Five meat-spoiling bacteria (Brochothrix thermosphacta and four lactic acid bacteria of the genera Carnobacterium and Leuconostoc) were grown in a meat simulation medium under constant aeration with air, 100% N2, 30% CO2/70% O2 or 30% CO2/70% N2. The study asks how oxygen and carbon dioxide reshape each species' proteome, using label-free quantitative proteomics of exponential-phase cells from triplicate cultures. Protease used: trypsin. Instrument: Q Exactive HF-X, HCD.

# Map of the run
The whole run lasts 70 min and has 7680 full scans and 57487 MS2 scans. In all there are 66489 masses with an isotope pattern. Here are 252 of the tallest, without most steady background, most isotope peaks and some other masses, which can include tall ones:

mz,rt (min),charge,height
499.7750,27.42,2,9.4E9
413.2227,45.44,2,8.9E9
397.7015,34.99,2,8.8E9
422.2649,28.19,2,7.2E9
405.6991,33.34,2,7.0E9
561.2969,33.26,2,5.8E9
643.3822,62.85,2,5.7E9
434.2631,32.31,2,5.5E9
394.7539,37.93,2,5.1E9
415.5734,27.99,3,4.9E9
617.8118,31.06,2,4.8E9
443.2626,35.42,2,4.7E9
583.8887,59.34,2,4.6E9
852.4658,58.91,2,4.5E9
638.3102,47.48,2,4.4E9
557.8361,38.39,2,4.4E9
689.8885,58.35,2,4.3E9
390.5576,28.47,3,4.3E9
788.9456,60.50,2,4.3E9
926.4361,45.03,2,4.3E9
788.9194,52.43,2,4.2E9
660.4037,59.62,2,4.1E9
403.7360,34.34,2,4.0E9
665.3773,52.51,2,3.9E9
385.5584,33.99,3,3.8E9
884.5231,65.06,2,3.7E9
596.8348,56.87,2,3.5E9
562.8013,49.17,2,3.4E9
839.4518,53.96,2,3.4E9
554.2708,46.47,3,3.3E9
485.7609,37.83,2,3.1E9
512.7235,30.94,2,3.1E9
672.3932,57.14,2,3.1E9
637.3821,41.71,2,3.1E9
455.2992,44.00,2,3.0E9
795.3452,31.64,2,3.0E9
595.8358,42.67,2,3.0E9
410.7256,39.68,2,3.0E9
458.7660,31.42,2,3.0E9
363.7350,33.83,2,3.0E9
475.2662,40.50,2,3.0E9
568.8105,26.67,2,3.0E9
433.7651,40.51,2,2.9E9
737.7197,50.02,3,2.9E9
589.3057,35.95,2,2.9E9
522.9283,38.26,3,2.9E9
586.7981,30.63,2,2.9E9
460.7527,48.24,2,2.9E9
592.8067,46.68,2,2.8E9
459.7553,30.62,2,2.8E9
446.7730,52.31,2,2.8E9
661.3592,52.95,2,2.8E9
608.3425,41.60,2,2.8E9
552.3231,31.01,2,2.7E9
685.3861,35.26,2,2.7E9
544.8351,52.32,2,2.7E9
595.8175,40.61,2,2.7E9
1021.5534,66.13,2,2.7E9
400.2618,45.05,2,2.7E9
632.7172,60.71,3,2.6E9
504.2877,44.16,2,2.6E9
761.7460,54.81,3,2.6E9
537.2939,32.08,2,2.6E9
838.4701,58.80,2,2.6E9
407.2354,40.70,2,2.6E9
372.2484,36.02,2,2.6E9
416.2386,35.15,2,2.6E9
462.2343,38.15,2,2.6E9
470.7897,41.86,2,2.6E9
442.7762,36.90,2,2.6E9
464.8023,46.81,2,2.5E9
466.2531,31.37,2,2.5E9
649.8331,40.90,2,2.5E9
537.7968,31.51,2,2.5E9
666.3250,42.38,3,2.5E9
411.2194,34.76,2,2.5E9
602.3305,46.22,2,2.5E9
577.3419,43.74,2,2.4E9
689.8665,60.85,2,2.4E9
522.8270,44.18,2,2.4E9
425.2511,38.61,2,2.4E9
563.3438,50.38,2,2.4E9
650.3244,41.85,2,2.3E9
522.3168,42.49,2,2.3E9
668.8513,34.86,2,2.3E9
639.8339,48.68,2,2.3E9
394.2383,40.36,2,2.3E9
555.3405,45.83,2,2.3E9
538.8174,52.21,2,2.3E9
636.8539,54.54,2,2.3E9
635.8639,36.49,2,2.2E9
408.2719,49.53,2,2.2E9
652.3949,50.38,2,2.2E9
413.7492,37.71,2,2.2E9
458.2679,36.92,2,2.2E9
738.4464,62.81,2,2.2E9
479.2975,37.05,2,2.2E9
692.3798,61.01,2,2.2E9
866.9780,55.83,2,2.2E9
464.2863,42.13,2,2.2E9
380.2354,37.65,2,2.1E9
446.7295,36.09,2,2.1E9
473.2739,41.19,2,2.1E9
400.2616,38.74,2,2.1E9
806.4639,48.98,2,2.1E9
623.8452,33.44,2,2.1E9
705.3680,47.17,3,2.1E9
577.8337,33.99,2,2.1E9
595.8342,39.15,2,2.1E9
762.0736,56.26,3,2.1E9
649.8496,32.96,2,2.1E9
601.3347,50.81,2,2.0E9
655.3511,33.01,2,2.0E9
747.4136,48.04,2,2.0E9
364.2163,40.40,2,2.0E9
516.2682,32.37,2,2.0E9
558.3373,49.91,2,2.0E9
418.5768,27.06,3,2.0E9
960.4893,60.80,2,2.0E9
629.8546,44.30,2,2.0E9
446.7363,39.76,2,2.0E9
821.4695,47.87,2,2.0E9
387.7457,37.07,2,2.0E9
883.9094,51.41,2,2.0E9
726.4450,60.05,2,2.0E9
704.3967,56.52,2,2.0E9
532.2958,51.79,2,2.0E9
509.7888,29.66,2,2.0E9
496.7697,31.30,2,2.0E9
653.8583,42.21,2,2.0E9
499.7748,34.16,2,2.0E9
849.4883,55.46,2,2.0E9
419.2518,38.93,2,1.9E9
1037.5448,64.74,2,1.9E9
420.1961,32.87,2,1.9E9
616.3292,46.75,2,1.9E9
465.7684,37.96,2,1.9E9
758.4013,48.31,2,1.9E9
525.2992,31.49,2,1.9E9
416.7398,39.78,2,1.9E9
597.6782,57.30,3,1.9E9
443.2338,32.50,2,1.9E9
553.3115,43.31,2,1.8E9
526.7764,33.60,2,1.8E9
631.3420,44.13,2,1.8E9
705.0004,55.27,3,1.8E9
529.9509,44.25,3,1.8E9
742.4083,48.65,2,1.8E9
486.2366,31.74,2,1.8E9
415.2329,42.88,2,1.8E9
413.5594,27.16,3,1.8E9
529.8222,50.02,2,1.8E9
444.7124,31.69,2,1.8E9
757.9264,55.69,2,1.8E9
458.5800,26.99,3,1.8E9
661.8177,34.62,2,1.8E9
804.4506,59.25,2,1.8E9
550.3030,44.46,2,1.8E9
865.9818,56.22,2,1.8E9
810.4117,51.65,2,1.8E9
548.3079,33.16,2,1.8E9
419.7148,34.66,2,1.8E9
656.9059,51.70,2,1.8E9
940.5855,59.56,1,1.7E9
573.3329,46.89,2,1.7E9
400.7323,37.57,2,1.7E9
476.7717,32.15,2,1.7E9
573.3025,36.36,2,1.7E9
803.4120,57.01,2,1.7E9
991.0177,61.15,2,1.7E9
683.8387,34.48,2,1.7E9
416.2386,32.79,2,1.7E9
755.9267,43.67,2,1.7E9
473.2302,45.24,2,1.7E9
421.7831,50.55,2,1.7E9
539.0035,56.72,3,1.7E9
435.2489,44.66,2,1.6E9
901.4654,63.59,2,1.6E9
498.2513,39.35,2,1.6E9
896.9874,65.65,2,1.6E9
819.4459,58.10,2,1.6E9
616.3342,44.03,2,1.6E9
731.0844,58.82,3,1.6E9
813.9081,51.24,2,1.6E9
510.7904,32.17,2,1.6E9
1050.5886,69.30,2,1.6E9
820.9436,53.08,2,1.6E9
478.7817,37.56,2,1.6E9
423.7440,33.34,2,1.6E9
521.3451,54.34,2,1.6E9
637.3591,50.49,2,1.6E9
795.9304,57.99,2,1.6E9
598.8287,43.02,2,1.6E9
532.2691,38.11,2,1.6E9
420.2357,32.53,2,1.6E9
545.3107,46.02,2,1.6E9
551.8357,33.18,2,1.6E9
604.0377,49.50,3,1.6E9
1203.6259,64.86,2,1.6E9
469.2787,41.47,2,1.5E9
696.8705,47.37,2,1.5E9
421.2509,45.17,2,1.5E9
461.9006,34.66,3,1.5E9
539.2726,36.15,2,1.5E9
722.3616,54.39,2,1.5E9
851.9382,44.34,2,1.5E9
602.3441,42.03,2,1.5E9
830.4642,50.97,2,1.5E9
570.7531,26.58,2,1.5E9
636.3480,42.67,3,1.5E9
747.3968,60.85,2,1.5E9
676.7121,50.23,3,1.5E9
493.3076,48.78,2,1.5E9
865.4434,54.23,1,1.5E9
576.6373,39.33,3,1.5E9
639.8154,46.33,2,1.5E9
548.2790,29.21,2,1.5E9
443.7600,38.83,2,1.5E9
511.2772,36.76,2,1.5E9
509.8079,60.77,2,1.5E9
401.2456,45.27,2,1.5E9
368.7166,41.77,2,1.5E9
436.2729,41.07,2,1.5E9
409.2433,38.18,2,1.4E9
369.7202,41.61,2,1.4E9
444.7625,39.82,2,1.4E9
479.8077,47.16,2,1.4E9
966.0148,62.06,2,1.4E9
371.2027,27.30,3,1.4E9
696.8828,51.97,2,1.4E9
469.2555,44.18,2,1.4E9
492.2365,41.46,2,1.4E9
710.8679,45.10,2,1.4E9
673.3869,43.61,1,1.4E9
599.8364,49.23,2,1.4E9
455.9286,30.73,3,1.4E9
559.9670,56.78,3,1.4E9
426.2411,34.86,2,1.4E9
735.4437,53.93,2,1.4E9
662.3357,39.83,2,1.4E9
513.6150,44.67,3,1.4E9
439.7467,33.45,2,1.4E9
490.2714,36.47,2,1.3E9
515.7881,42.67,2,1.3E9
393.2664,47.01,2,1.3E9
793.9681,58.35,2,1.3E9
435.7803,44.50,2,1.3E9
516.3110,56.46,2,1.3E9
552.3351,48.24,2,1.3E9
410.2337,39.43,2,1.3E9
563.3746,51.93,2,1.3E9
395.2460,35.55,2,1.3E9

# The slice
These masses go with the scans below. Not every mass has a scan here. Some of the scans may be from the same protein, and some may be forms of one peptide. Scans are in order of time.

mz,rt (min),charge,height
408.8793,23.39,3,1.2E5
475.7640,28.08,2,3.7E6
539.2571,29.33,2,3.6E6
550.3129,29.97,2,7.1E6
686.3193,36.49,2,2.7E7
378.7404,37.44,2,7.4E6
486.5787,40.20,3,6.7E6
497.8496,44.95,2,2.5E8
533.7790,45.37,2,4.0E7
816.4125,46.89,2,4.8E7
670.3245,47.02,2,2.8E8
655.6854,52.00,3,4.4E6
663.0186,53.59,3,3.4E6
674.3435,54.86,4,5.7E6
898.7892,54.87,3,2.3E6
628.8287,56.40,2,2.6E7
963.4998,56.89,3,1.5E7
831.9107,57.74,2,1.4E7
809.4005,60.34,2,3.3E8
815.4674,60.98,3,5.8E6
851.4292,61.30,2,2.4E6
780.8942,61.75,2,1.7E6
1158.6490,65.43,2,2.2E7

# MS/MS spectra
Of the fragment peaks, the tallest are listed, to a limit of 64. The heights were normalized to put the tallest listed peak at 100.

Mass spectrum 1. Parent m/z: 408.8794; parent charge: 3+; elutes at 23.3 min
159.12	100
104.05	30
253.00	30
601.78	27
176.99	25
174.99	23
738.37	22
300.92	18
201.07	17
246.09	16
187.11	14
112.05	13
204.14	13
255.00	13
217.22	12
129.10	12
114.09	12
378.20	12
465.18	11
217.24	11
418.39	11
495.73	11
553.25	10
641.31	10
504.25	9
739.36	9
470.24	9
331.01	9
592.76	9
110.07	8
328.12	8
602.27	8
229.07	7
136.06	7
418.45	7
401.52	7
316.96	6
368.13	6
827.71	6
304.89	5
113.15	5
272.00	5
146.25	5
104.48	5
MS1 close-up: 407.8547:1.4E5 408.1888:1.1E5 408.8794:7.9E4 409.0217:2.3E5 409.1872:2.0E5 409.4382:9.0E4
Putative IDs: no confident match

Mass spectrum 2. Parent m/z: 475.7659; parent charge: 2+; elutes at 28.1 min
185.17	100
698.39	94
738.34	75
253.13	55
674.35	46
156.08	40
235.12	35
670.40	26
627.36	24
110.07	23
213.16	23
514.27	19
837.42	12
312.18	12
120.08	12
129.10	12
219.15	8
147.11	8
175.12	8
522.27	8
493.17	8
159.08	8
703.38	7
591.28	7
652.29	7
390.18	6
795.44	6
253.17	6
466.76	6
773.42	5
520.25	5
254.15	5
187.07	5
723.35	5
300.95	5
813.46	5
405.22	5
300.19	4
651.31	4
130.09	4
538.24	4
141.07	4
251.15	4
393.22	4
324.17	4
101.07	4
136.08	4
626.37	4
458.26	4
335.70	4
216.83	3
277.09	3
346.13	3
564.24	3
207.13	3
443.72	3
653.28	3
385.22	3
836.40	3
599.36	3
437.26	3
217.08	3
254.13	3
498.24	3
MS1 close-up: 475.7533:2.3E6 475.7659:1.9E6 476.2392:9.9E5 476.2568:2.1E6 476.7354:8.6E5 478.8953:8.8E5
Putative IDs:
1. LRDEIAPH	99%
Matched peaks: 110.07 = imm. H, 156.08 = y1, 235.12 = y2-H2O, 253.13 = y2, 253.17 = b2-NH3, 324.17 = y3, 385.22 = b3, 466.76 = p-H2O(2+), 514.27 = b4, 599.36 = a5, 627.36 = b5, 670.40 = a6, 698.39 = b6, 795.44 = b7

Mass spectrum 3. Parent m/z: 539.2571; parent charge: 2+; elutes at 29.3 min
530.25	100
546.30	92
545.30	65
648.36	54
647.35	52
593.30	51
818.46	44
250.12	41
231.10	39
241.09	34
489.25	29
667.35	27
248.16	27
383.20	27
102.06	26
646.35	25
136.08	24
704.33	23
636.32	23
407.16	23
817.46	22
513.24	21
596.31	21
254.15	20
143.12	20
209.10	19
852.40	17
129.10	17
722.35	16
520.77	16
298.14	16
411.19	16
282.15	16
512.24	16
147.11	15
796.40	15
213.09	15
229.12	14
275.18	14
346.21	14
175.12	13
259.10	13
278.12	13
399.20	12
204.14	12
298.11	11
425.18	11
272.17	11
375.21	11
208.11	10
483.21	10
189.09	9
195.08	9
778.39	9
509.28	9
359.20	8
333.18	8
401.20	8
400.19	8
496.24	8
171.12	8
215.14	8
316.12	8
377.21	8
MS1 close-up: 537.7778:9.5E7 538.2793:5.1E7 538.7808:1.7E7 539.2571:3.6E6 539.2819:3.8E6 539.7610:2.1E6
Putative IDs:
1. QPDTFNAER	90%
Matched peaks: 175.12 = y1, 208.11 = b2-H2O, 209.10 = b2-NH3, 489.25 = y4, 530.25 = p-H2O(2+), 636.32 = y5, 852.40 = y7

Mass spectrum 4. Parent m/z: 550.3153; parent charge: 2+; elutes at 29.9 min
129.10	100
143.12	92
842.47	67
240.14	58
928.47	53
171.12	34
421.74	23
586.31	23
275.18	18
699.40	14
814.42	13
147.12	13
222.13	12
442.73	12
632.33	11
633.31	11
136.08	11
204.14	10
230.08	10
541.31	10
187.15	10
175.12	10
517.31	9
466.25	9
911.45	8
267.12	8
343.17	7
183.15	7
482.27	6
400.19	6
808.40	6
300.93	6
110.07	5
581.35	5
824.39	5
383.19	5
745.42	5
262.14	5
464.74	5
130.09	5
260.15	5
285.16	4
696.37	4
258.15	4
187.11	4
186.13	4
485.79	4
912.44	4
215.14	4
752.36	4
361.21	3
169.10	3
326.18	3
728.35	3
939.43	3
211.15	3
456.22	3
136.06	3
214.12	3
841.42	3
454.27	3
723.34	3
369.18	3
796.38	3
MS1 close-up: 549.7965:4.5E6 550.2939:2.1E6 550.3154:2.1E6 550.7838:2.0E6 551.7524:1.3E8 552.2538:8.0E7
Putative IDs:
1. EKPIDGVVDK	90%
Matched peaks: 129.10 = y1-H2O, 130.09 = y1-NH3, 147.12 = y1, 240.14 = b2-H2O, 258.15 = b2, 262.14 = y2, 326.18 = int(PID), 361.21 = y3, 421.74 = y8(2+), 454.27 = int(KPID), 482.27 = int(PIDGV), 485.79 = y9(2+), 517.31 = y5, 632.33 = y6, 745.42 = y7, 842.47 = y8

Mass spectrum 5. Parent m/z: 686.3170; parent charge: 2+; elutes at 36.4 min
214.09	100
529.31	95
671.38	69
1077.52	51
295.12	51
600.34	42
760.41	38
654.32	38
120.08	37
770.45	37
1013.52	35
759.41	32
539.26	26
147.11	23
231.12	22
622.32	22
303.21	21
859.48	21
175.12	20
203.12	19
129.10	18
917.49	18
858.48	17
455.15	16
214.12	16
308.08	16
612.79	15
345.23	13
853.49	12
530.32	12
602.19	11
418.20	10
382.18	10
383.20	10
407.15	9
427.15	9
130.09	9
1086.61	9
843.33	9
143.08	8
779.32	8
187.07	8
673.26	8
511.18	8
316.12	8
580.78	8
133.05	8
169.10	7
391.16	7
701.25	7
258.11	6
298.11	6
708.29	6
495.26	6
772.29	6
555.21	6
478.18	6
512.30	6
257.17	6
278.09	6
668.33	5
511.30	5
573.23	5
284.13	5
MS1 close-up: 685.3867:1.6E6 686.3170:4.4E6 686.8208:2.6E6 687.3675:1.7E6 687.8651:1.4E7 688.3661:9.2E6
Putative IDs:
1. FM[+15.9949]C[+57.0215]M[+15.9949]VAAPEGVK	99%
Matched peaks: 120.08 = imm. F, 129.10 = y1-H2O, 130.09 = y1-NH3, 133.05 = imm. C(cam), 143.08 = int(AA), 147.11 = y1, 169.10 = int(AP), 187.07 = int(EG), 231.12 = b2-CH4SO, 284.13 = int(PEG), 295.12 = b2, 303.21 = y3, 308.08 = int(M[+15.9949]C[+57.0215]), 383.20 = int(PEGV), 407.15 = int(C[+57.0215]M[+15.9949]V), 427.15 = a3, 455.15 = b3, 478.18 = int(C[+57.0215]M[+15.9949]VA), 529.31 = y5, 539.26 = y10(2+), 580.78 = y11-CH4SO(2+), 600.34 = y6, 602.19 = b4, 612.79 = y11(2+), 654.32 = p-CH4SO(2+), 671.38 = y7, 770.45 = y8, 772.29 = b6, 843.33 = b7, 853.49 = y9-CH4SO, 917.49 = y9, 1013.52 = y10-CH4SO, 1077.52 = y10

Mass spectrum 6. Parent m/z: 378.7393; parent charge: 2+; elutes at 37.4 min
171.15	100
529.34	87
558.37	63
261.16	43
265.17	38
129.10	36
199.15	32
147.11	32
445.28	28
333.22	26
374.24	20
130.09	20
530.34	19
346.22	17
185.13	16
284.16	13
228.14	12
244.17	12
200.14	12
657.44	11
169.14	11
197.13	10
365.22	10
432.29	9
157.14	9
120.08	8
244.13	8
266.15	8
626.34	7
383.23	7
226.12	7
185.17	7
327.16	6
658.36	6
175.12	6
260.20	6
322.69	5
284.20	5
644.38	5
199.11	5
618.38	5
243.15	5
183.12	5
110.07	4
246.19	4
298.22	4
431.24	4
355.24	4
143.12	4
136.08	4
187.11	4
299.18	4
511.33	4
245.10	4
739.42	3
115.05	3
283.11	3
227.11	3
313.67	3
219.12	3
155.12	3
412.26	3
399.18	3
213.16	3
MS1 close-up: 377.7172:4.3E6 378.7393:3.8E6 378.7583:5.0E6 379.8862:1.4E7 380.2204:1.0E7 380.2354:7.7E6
Putative IDs:
1. GGLPVSVK	80%
Matched peaks: 115.05 = b2, 129.10 = y1-H2O, 130.09 = y1-NH3, 147.11 = y1, 200.14 = a3, 228.14 = b3, 246.19 = y2, 265.17 = y5(2+), 266.15 = int(PVS-H2O), 284.16 = int(PVS), 333.22 = y3, 383.23 = int(PVSV), 432.29 = y4, 511.33 = y5-H2O, 529.34 = y5

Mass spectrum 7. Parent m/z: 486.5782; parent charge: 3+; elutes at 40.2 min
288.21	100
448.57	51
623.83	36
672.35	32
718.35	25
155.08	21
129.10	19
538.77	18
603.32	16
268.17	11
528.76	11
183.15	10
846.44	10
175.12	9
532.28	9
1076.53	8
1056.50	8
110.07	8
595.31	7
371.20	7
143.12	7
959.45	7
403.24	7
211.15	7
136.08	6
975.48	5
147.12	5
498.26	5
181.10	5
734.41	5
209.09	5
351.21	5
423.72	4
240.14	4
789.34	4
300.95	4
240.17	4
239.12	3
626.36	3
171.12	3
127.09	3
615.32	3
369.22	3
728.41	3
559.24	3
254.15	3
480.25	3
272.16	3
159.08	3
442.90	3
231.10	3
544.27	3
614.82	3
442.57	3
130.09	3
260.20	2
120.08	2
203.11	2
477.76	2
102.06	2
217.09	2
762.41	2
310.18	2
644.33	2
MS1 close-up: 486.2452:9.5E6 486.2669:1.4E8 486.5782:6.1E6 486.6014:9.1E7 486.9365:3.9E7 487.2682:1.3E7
Putative IDs:
1. EPTEHTPEEFLK picked at isotope +1	40%
Matched peaks: 102.06 = a1, 110.07 = imm. H, 120.08 = imm. F, 130.09 = y1-NH3, 147.12 = y1, 209.09 = b2-H2O, 260.20 = y2, 762.41 = y6

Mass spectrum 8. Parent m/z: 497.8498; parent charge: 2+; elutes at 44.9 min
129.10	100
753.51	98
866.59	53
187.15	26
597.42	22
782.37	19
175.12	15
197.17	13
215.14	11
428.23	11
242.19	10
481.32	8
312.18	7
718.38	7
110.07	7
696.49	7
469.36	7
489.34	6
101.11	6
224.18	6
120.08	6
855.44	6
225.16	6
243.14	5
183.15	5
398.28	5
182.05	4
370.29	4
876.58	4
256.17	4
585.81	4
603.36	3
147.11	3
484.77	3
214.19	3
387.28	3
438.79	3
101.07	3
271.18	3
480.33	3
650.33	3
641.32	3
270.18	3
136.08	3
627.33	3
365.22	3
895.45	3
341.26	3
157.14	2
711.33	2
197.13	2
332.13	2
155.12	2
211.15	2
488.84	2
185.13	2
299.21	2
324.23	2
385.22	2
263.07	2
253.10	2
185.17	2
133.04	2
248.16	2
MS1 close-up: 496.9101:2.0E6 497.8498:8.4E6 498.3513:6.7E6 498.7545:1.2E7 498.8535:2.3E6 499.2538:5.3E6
Putative IDs:
1. KLGVVPILR	99%
Matched peaks: 101.11 = a1, 175.12 = y1, 183.15 = int(PI-CO), 211.15 = int(PI), 214.19 = a2, 224.18 = b2-H2O, 225.16 = b2-NH3, 242.19 = b2, 256.17 = int(GVV), 270.18 = int(LGV), 271.18 = y2-NH3, 299.21 = b3, 324.23 = int(PIL), 370.29 = a4, 398.28 = b4, 480.33 = b5-NH3, 481.32 = y4-NH3, 488.84 = p-H2O(2+), 489.34 = p-NH3(2+), 597.42 = y5, 696.49 = y6, 753.51 = y7, 866.59 = y8

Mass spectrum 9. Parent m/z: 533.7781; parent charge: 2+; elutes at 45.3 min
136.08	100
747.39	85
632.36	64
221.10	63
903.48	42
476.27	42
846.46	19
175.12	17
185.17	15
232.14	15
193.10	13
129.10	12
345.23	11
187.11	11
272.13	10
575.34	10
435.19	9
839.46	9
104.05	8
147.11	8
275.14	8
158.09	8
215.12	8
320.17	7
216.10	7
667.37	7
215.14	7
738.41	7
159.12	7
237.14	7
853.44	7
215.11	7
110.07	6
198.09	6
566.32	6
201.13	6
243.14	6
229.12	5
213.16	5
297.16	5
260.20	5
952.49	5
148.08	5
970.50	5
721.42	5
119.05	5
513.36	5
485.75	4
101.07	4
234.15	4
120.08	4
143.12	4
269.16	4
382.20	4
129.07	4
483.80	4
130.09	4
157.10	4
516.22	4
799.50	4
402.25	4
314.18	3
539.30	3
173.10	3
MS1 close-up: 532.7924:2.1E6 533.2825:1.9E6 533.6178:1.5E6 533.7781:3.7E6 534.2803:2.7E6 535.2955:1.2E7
Putative IDs:
1. YGVDGVMIGR	99%
Matched peaks: 104.05 = imm. M, 129.10 = int(GV-CO), 136.08 = imm. Y, 157.10 = int(GV), 158.09 = y1-NH3, 175.12 = y1, 187.11 = int(VD-CO), 193.10 = a2, 215.11 = int(VD), 215.12 = y2-NH3, 221.10 = b2, 232.14 = y2, 272.13 = int(GVD), 320.17 = b3, 345.23 = y3, 435.19 = b4, 476.27 = y4, 575.34 = y5, 632.36 = y6, 747.39 = y7, 846.46 = y8, 903.48 = y9

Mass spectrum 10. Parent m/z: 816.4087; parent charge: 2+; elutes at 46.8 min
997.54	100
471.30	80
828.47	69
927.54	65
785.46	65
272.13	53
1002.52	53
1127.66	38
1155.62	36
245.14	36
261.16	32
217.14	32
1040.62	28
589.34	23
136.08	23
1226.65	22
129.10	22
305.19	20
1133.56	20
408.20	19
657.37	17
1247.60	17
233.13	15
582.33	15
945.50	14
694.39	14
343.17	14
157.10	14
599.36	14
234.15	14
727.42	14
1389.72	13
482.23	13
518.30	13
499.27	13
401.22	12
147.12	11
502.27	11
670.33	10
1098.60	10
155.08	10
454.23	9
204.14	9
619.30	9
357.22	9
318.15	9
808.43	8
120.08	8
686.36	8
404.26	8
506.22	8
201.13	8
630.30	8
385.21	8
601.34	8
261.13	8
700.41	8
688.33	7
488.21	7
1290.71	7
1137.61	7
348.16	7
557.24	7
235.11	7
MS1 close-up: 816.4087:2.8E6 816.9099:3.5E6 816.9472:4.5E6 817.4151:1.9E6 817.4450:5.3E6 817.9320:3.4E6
Putative IDs:
1. GVDLNMGC[+57.0215]PVANVASK	99%
Matched peaks: 129.10 = a2, 147.12 = y1, 157.10 = b2, 234.15 = y2, 272.13 = b3, 305.19 = y3, 357.22 = a4, 385.21 = b4, 404.26 = y4, 482.23 = b5-NH3, 518.30 = y5, 589.34 = y6, 630.30 = b6, 785.46 = y8, 945.50 = y9, 1002.52 = y10, 1133.56 = y11, 1247.60 = y12
Likely co-fragmented peptide: STGPYSLVTQQPLGGK, charge 2, m/z 816.94; its peaks: 204.14 = y2, 261.16 = y3, 343.17 = b4, 471.30 = y5, 599.36 = y6, 727.42 = y7, 828.47 = y8, 927.54 = y9, 1040.62 = y10, 1127.66 = y11

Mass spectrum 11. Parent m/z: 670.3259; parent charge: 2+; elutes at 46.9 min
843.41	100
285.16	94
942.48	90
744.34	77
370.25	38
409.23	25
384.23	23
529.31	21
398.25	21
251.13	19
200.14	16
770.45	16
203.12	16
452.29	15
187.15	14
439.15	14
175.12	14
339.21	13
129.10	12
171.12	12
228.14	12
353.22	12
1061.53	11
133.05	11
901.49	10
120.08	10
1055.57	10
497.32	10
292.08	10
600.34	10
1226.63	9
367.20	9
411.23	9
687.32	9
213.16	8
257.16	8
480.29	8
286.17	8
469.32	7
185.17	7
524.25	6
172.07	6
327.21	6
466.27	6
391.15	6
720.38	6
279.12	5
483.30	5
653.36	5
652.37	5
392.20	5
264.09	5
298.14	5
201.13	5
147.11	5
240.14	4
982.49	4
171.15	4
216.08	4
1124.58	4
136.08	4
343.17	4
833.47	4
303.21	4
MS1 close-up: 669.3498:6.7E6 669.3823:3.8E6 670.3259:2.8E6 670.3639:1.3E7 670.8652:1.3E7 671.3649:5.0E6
Compared with scan 5, this peptide measures about 31.98 Da lighter. Shared peaks include scan 5's y1, y3, y5, y6 and y8.
Putative IDs:
1. FMC[+57.0215]MVAAPEGVK	90%
Matched peaks: 120.08 = imm. F, 129.10 = y1-H2O, 133.05 = imm. C(cam), 147.11 = y1, 251.13 = a2, 279.12 = b2, 303.21 = y3, 439.15 = b3, 529.31 = y5, 600.34 = y6, 653.36 = y7-H2O, 770.45 = y8, 901.49 = y9, 1061.53 = y10

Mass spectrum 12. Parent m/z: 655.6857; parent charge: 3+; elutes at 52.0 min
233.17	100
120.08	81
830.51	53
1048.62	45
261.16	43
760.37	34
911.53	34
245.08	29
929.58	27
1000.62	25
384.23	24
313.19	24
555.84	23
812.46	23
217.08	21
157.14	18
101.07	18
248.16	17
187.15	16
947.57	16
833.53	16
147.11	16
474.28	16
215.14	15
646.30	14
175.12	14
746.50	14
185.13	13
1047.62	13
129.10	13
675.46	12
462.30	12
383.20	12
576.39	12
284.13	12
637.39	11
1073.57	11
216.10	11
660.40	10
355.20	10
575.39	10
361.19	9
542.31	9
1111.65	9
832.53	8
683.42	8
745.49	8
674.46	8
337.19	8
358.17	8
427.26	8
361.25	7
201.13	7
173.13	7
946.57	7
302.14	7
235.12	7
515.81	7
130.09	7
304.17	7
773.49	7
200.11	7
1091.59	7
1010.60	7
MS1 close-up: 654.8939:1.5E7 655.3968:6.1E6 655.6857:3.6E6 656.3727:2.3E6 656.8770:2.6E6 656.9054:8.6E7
Putative IDs:
1. DEIAPHTLLTINGDIADR picked at isotope +1	90%
Matched peaks: 175.12 = y1, 217.08 = a2, 245.08 = b2, 358.17 = b3, 361.19 = y3, 474.28 = y4, 760.37 = y7, 1073.57 = b10-H2O, 1091.59 = b10

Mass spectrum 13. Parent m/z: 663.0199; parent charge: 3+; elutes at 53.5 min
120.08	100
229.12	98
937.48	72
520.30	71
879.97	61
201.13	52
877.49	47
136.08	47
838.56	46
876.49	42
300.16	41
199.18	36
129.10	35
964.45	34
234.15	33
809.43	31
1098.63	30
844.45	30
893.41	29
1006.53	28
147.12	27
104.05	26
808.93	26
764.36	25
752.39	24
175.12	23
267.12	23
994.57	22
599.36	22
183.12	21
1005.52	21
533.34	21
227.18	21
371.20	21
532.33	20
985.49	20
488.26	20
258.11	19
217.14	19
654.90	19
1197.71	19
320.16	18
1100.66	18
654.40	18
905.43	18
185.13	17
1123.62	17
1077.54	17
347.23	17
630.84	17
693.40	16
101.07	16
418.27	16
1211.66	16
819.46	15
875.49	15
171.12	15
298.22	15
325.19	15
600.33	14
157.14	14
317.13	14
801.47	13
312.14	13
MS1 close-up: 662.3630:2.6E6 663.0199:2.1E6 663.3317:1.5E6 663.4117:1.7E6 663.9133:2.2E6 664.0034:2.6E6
Putative IDs:
1. IDAALDQHESTLFQALSK	99%
Matched peaks: 101.07 = imm. Q, 120.08 = imm. F, 129.10 = y1-H2O, 147.12 = y1, 201.13 = a2, 229.12 = b2, 234.15 = y2, 258.11 = int(DAA), 300.16 = b3, 347.23 = y3, 371.20 = b4, 418.27 = y4, 630.84 = y11(2+), 693.40 = y6, 752.39 = y13(2+), 808.93 = y14(2+), 809.43 = y14(2+) isotope, 844.45 = y15(2+), 879.97 = y16(2+), 937.48 = y17(2+), 994.57 = y9, 1123.62 = y10

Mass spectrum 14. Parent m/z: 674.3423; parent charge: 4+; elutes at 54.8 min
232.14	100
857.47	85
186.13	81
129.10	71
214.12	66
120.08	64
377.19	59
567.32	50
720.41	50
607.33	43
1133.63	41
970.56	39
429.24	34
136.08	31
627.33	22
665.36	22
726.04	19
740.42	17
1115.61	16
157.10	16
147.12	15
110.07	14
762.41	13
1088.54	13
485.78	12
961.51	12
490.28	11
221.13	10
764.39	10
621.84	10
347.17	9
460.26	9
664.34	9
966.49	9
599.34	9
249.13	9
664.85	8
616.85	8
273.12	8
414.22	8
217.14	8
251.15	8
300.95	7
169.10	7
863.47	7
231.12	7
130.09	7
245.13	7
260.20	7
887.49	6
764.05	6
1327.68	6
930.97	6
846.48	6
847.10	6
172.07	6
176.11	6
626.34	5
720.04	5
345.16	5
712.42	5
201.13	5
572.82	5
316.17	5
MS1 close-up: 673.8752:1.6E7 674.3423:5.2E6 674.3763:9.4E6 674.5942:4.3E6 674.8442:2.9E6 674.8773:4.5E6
Putative IDs:
1. GVFTNPFAFEKEPTEHTPEEFLK	90%
Matched peaks: 110.07 = imm. H, 120.08 = imm. F, 129.10 = a2, 130.09 = y1-NH3, 147.12 = y1, 157.10 = b2, 260.20 = y2, 316.17 = int(PFA), 664.34 = y11(2+), 665.36 = y5, 726.04 = y18(3+), 762.41 = y6, 764.05 = y19(3+), 764.39 = y19(3+) isotope, 863.47 = y7, 930.97 = y15(2+), 966.49 = y16(2+), 1088.54 = y18(2+), 1327.68 = y11
Likely co-fragmented peptide: NVYLHLFLDGR, charge 2, m/z 673.87; its peaks: 214.12 = b2, 232.14 = y2, 347.17 = y3, 377.19 = b3, 460.26 = y4, 490.28 = b4, 607.33 = y5, 627.33 = b5, 720.41 = y6, 740.42 = b6, 857.47 = y7, 887.49 = b7, 970.56 = y8, 1115.61 = b9, 1133.63 = y9

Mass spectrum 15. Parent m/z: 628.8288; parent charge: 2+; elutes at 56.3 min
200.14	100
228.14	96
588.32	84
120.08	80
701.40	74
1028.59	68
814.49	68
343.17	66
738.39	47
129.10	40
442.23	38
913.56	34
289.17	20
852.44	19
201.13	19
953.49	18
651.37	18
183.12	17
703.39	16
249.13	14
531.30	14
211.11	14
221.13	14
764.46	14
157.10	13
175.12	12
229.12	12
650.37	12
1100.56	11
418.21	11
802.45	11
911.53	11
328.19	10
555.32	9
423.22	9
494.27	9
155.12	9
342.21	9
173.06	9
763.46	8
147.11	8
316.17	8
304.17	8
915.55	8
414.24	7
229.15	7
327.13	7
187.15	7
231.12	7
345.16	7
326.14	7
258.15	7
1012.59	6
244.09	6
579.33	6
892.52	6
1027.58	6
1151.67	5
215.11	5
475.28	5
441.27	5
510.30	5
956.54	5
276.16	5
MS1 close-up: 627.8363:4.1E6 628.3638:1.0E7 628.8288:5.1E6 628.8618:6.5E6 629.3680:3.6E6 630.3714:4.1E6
Putative IDs:
1. GVFTNPFAFEK	99%
Matched peaks: 120.08 = imm. F, 129.10 = a2, 147.11 = y1, 157.10 = b2, 258.15 = y2-H2O, 276.16 = y2, 304.17 = b3, 316.17 = int(PFA), 418.21 = y7-NH3(2+), 494.27 = y4, 738.39 = y6, 852.44 = y7, 953.49 = y8, 1100.56 = y9
Likely co-fragmented peptide: NLDVILGLENR, charge 2, m/z 628.36; its peaks: 175.12 = y1, 228.14 = b2, 289.17 = y2, 343.17 = b3, 442.23 = b4, 531.30 = y4, 555.32 = b5, 588.32 = y5, 701.40 = y6, 814.49 = y7, 913.56 = y8, 1028.59 = y9

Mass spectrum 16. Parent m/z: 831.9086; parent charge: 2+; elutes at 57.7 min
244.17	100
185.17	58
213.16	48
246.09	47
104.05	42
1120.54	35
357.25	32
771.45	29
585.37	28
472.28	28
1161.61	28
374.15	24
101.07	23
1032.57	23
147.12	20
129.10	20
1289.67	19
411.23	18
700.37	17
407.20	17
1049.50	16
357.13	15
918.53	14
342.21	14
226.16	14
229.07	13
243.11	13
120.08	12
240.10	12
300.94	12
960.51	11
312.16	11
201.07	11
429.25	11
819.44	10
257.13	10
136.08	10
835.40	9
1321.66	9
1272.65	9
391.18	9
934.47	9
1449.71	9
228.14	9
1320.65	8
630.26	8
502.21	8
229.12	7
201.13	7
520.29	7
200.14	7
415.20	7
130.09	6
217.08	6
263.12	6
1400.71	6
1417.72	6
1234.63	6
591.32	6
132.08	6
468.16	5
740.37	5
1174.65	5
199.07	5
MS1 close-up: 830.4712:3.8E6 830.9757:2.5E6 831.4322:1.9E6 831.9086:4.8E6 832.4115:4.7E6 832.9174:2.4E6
Putative IDs:
1. MNQQENFWLDLPK	99%
Matched peaks: 101.07 = imm. Q, 104.05 = imm. M, 120.08 = imm. F, 129.10 = y1-H2O, 130.09 = y1-NH3, 147.12 = y1, 201.13 = int(LD-CO), 226.16 = y2-H2O, 229.07 = b2-NH3, 229.12 = int(LD), 243.11 = int(NQ), 244.17 = y2, 246.09 = b2, 257.13 = int(QQ), 342.21 = int(LDL), 357.13 = b3-NH3, 357.25 = y3, 374.15 = b3, 415.20 = int(WLD), 472.28 = y4, 502.21 = b4, 585.37 = y5, 700.37 = y11-H2O(2+), 771.45 = y6, 918.53 = y7, 1032.57 = y8, 1161.61 = y9, 1272.65 = y10-NH3, 1289.67 = y10, 1400.71 = y11-NH3

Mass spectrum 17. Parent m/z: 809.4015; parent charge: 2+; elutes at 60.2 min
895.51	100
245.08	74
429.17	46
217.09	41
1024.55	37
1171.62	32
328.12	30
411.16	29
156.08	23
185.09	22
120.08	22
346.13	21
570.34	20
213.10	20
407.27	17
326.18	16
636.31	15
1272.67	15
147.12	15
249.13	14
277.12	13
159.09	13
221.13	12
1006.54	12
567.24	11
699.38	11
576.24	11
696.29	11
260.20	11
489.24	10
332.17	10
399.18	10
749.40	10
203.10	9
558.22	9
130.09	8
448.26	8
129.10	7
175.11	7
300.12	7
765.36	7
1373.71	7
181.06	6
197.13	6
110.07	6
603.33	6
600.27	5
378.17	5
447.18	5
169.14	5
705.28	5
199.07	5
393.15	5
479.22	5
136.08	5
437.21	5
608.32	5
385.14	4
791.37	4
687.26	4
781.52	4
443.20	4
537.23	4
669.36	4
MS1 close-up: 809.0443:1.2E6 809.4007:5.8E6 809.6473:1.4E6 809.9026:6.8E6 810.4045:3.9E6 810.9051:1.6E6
Putative IDs:
1. DETTFEPVEYFIK	99%
Matched peaks: 120.08 = imm. F, 129.10 = y1-H2O, 130.09 = y1-NH3, 136.08 = imm. Y, 147.12 = y1, 169.14 = int(PV-CO), 175.11 = int(TT-CO), 185.09 = int(TT-H2O), 197.13 = int(PV), 203.10 = int(TT), 217.09 = a2, 221.13 = int(TF-CO), 245.08 = b2, 249.13 = int(TF), 260.20 = y2, 277.12 = int(FE), 326.18 = int(EPV), 328.12 = b3-H2O, 346.13 = b3, 378.17 = int(TFE), 407.27 = y3, 429.17 = b4-H2O, 447.18 = b4, 448.26 = y7(2+), 479.22 = int(ETTF), 489.24 = int(PVEY), 570.34 = y4, 576.24 = b5-H2O, 636.31 = int(PVEYF), 699.38 = y5, 705.28 = b6-H2O, 749.40 = int(PVEYFI), 895.51 = y7, 1006.54 = y8-H2O, 1024.55 = y8, 1171.62 = y9, 1272.67 = y10, 1373.71 = y11

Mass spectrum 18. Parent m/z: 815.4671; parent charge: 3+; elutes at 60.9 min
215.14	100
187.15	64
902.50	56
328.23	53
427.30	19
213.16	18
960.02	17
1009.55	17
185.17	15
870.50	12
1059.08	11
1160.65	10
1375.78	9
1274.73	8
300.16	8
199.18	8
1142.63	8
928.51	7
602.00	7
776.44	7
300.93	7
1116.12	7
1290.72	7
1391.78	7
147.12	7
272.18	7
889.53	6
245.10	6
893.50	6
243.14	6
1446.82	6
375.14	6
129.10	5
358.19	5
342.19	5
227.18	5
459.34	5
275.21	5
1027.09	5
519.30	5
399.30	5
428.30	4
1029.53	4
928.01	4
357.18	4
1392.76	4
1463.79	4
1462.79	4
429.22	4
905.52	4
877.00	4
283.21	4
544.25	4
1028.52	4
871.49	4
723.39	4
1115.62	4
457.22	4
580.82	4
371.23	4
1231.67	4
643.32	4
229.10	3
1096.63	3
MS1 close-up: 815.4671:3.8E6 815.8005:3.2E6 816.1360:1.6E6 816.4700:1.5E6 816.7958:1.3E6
Putative IDs:
1. TLIVVDPM[+15.9949]LATGGSAILAMDALKK	98%
Matched peaks: 129.10 = y1-H2O, 147.12 = y1, 185.17 = int(IV-CO), 187.15 = a2, 199.18 = int(LI-CO), 213.16 = int(IV), 215.14 = b2, 227.18 = int(LI), 245.10 = int(PM[+15.9949]), 275.21 = y2, 300.16 = int(DAL), 328.23 = b3, 358.19 = int(PM[+15.9949]L), 399.30 = a4, 427.30 = b4, 429.22 = int(PM[+15.9949]LA), 459.34 = y4, 776.44 = y7, 870.50 = y18-CH4SO(2+), 889.53 = y8, 893.50 = y18-H2O(2+), 902.50 = y18(2+), 928.01 = y19-CH4SO(2+), 960.02 = y19(2+), 1009.55 = y20(2+), 1027.09 = y21-CH4SO(2+), 1059.08 = y21(2+), 1115.62 = y22(2+), 1116.12 = y22(2+) isotope, 1274.73 = y13, 1375.78 = y14, 1446.82 = y15

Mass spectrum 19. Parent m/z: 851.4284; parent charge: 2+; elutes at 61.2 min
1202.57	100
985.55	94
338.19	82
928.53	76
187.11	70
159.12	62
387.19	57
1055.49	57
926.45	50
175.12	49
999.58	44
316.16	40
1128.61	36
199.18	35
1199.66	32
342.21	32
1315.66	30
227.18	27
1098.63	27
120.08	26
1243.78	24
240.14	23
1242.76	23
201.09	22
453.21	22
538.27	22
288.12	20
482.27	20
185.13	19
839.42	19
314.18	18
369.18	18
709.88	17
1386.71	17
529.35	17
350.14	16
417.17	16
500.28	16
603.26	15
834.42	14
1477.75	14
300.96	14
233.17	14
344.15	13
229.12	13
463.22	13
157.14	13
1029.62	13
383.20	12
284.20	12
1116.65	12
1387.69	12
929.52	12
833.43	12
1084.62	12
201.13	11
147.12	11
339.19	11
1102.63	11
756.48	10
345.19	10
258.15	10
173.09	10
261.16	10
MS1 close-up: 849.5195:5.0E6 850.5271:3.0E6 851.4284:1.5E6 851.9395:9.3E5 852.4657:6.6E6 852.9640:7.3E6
Putative IDs:
1. SVEALFESC[+57.0215]LLDYR	99%
Matched peaks: 120.08 = imm. F, 159.12 = a2, 175.12 = y1, 187.11 = b2, 314.18 = int(EAL), 316.16 = b3, 338.19 = y2, 342.21 = int(LLD), 369.18 = b4-H2O, 387.19 = b4, 453.21 = y3, 482.27 = b5-H2O, 500.28 = b5, 839.42 = y6, 926.45 = y7, 1055.49 = y8, 1202.57 = y9, 1315.66 = y10

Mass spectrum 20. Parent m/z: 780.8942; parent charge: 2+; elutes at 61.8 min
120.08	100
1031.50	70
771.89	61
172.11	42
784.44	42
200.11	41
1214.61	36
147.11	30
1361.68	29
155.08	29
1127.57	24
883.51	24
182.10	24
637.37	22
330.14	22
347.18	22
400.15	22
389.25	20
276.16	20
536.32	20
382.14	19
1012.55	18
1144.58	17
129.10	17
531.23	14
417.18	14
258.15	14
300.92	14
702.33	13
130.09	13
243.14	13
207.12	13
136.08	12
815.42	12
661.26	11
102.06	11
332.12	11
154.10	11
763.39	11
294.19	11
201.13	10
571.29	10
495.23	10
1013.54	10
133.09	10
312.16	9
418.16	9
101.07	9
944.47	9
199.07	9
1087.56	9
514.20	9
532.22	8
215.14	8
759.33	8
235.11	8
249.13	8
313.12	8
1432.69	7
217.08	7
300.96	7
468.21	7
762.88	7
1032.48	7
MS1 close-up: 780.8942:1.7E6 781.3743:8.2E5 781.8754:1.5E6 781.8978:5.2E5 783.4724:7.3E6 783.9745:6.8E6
Putative IDs:
1. QAFSDEVFTFLEK	99%
Matched peaks: 101.07 = a1, 102.06 = imm. E, 120.08 = imm. F, 129.10 = y1-H2O, 130.09 = y1-NH3, 147.11 = y1, 172.11 = a2, 182.10 = b2-H2O, 200.11 = b2, 207.12 = int(FS-CO), 215.14 = int(LE-CO), 235.11 = int(FS), 243.14 = int(LE), 249.13 = int(FT), 258.15 = y2-H2O, 276.16 = y2, 347.18 = b3, 389.25 = y3, 417.18 = b4-NH3, 531.23 = b5-H2O, 532.22 = b5-NH3, 536.32 = y4, 637.37 = y5, 661.26 = b6-NH3, 771.89 = p-H2O(2+), 784.44 = y6, 883.51 = y7, 1012.55 = y8, 1127.57 = y9, 1214.61 = y10, 1361.68 = y11
Likely co-fragmented peptide: ESNSISEIMNYFK, charge 2, m/z 781.38; its peaks: 217.08 = b2, 294.19 = y2, 418.16 = b4, 571.29 = y4, 702.33 = y5, 815.42 = y6, 944.47 = y7, 1031.50 = y8, 1144.58 = y9

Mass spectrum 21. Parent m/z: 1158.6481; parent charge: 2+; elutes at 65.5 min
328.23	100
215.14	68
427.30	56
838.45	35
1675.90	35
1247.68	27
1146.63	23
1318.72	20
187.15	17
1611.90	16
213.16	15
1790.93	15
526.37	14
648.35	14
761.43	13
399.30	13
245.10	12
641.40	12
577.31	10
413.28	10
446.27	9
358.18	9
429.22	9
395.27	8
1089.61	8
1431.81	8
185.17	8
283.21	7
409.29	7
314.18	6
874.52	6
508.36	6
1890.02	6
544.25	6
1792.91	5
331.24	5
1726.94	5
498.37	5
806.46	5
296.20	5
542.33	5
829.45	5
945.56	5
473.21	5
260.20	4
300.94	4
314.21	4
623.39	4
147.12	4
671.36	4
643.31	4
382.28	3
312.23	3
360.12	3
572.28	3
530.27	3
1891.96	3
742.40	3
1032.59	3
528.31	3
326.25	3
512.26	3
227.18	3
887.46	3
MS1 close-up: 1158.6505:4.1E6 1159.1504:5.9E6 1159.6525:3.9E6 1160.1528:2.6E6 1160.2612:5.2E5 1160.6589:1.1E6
Against scan 18, this peptide measures about 128.10 Da lighter. The peaks in common include that scan's b2, b3, b4 and y1. Shifted by that mass: that scan's y4 to 331.24 (y3 here), y7 to 648.35 (y6 here), y8 to 761.43 (y7 here), y13 to 1146.63 (y12 here), y14 to 1247.68 (y13 here).
Putative IDs:
1. TLIVVDPM[+15.9949]LATGGSAILAMDALK	99%
Matched peaks: 147.12 = y1, 185.17 = int(IV-CO), 187.15 = a2, 213.16 = int(IV), 215.14 = b2, 227.18 = int(LI), 245.10 = int(PM[+15.9949]), 260.20 = y2, 312.23 = int(IVV), 314.18 = int(VVD), 314.21 = y3-NH3, 326.25 = int(LIV), 328.23 = b3, 331.24 = y3, 358.18 = int(PM[+15.9949]L), 399.30 = a4, 409.29 = b4-H2O, 427.30 = b4, 429.22 = int(PM[+15.9949]LA), 446.27 = y4, 473.21 = int(DPM[+15.9949]L), 498.37 = a5, 508.36 = b5-H2O, 526.37 = b5, 530.27 = int(PM[+15.9949]LAT), 577.31 = y5, 623.39 = b6-H2O, 641.40 = b6, 648.35 = y6, 761.43 = y7, 806.46 = y17-CH4SO(2+), 829.45 = y17-H2O(2+), 838.45 = y17(2+), 874.52 = y8, 887.46 = y18-NH3(2+), 945.56 = y9, 1032.59 = y10, 1089.61 = y11, 1146.63 = y12, 1247.68 = y13, 1318.72 = y14, 1431.81 = y15, 1611.90 = y17-CH4SO, 1675.90 = y17, 1726.94 = y18-CH4SO, 1790.93 = y18, 1890.02 = y19

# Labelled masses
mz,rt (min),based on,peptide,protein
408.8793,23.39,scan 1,unknown,-
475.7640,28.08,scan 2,LRDEIAPH,dusC
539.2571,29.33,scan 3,QPDTFNAER,Uncharacterized conserved protein (A0A2X0QHS7)
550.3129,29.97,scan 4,EKPIDGVVDK,Uncharacterized conserved protein (A0A2X0QHS7)
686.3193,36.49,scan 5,FM[+15.9949]C[+57.0215]M[+15.9949]VAAPEGVK,upp
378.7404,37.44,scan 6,GGLPVSVK (uncertain),"dusC, if the peptide is right"
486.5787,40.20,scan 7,EPTEHTPEEFLK picked at isotope +1 (only a guess),"dusC, if the peptide is right"
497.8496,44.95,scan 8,KLGVVPILR,upp
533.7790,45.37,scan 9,YGVDGVMIGR,dusC
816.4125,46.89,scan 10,GVDLNMGC[+57.0215]PVANVASK,dusC
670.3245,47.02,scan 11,FMC[+57.0215]MVAAPEGVK,upp
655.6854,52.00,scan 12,DEIAPHTLLTINGDIADR picked at isotope +1,dusC
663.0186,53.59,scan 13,IDAALDQHESTLFQALSK,IDEAL domain-containing protein (A0A291KE42)
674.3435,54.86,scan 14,GVFTNPFAFEKEPTEHTPEEFLK,dusC
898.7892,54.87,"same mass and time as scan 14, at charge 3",GVFTNPFAFEKEPTEHTPEEFLK,dusC
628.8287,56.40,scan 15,GVFTNPFAFEK,dusC
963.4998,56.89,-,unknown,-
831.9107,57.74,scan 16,MNQQENFWLDLPK,dusC
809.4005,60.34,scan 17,DETTFEPVEYFIK,upp
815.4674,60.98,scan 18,TLIVVDPM[+15.9949]LATGGSAILAMDALKK,upp
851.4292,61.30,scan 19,SVEALFESC[+57.0215]LLDYR,IDEAL domain-containing protein (A0A291KE42)
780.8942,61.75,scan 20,QAFSDEVFTFLEK,trpA
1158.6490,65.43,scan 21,TLIVVDPM[+15.9949]LATGGSAILAMDALK,upp

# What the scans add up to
- Scans 2, 9, 10, 12, 14, 15 and 16: 7 peptides of tRNA-dihydrouridine synthase (dusC, A0A1D2KS62). These scans cover residues 1-13, 100-115, 197-216 and 226-258 of its 325 residues. Scans 6 and 7 may belong here too.
- Scans 3 and 4: 2 peptides of Uncharacterized conserved protein (BTBSAS_20016, A0A2X0QHS7). These scans cover residues 84-93 and 104-112 of its 207 residues.
- Scans 5, 8, 11, 17, 18 and 21: 5 peptides of Uracil phosphoribosyltransferase (upp, A0A2X0SG18). These scans cover residues 73-81, 107-119, 128-151 and 159-170 of its 211 residues.
- Scans 13 and 19: 2 peptides of IDEAL domain-containing protein (CNY62_03270, A0A291KE42). These scans cover residues 33-46 and 54-71 of its 84 residues.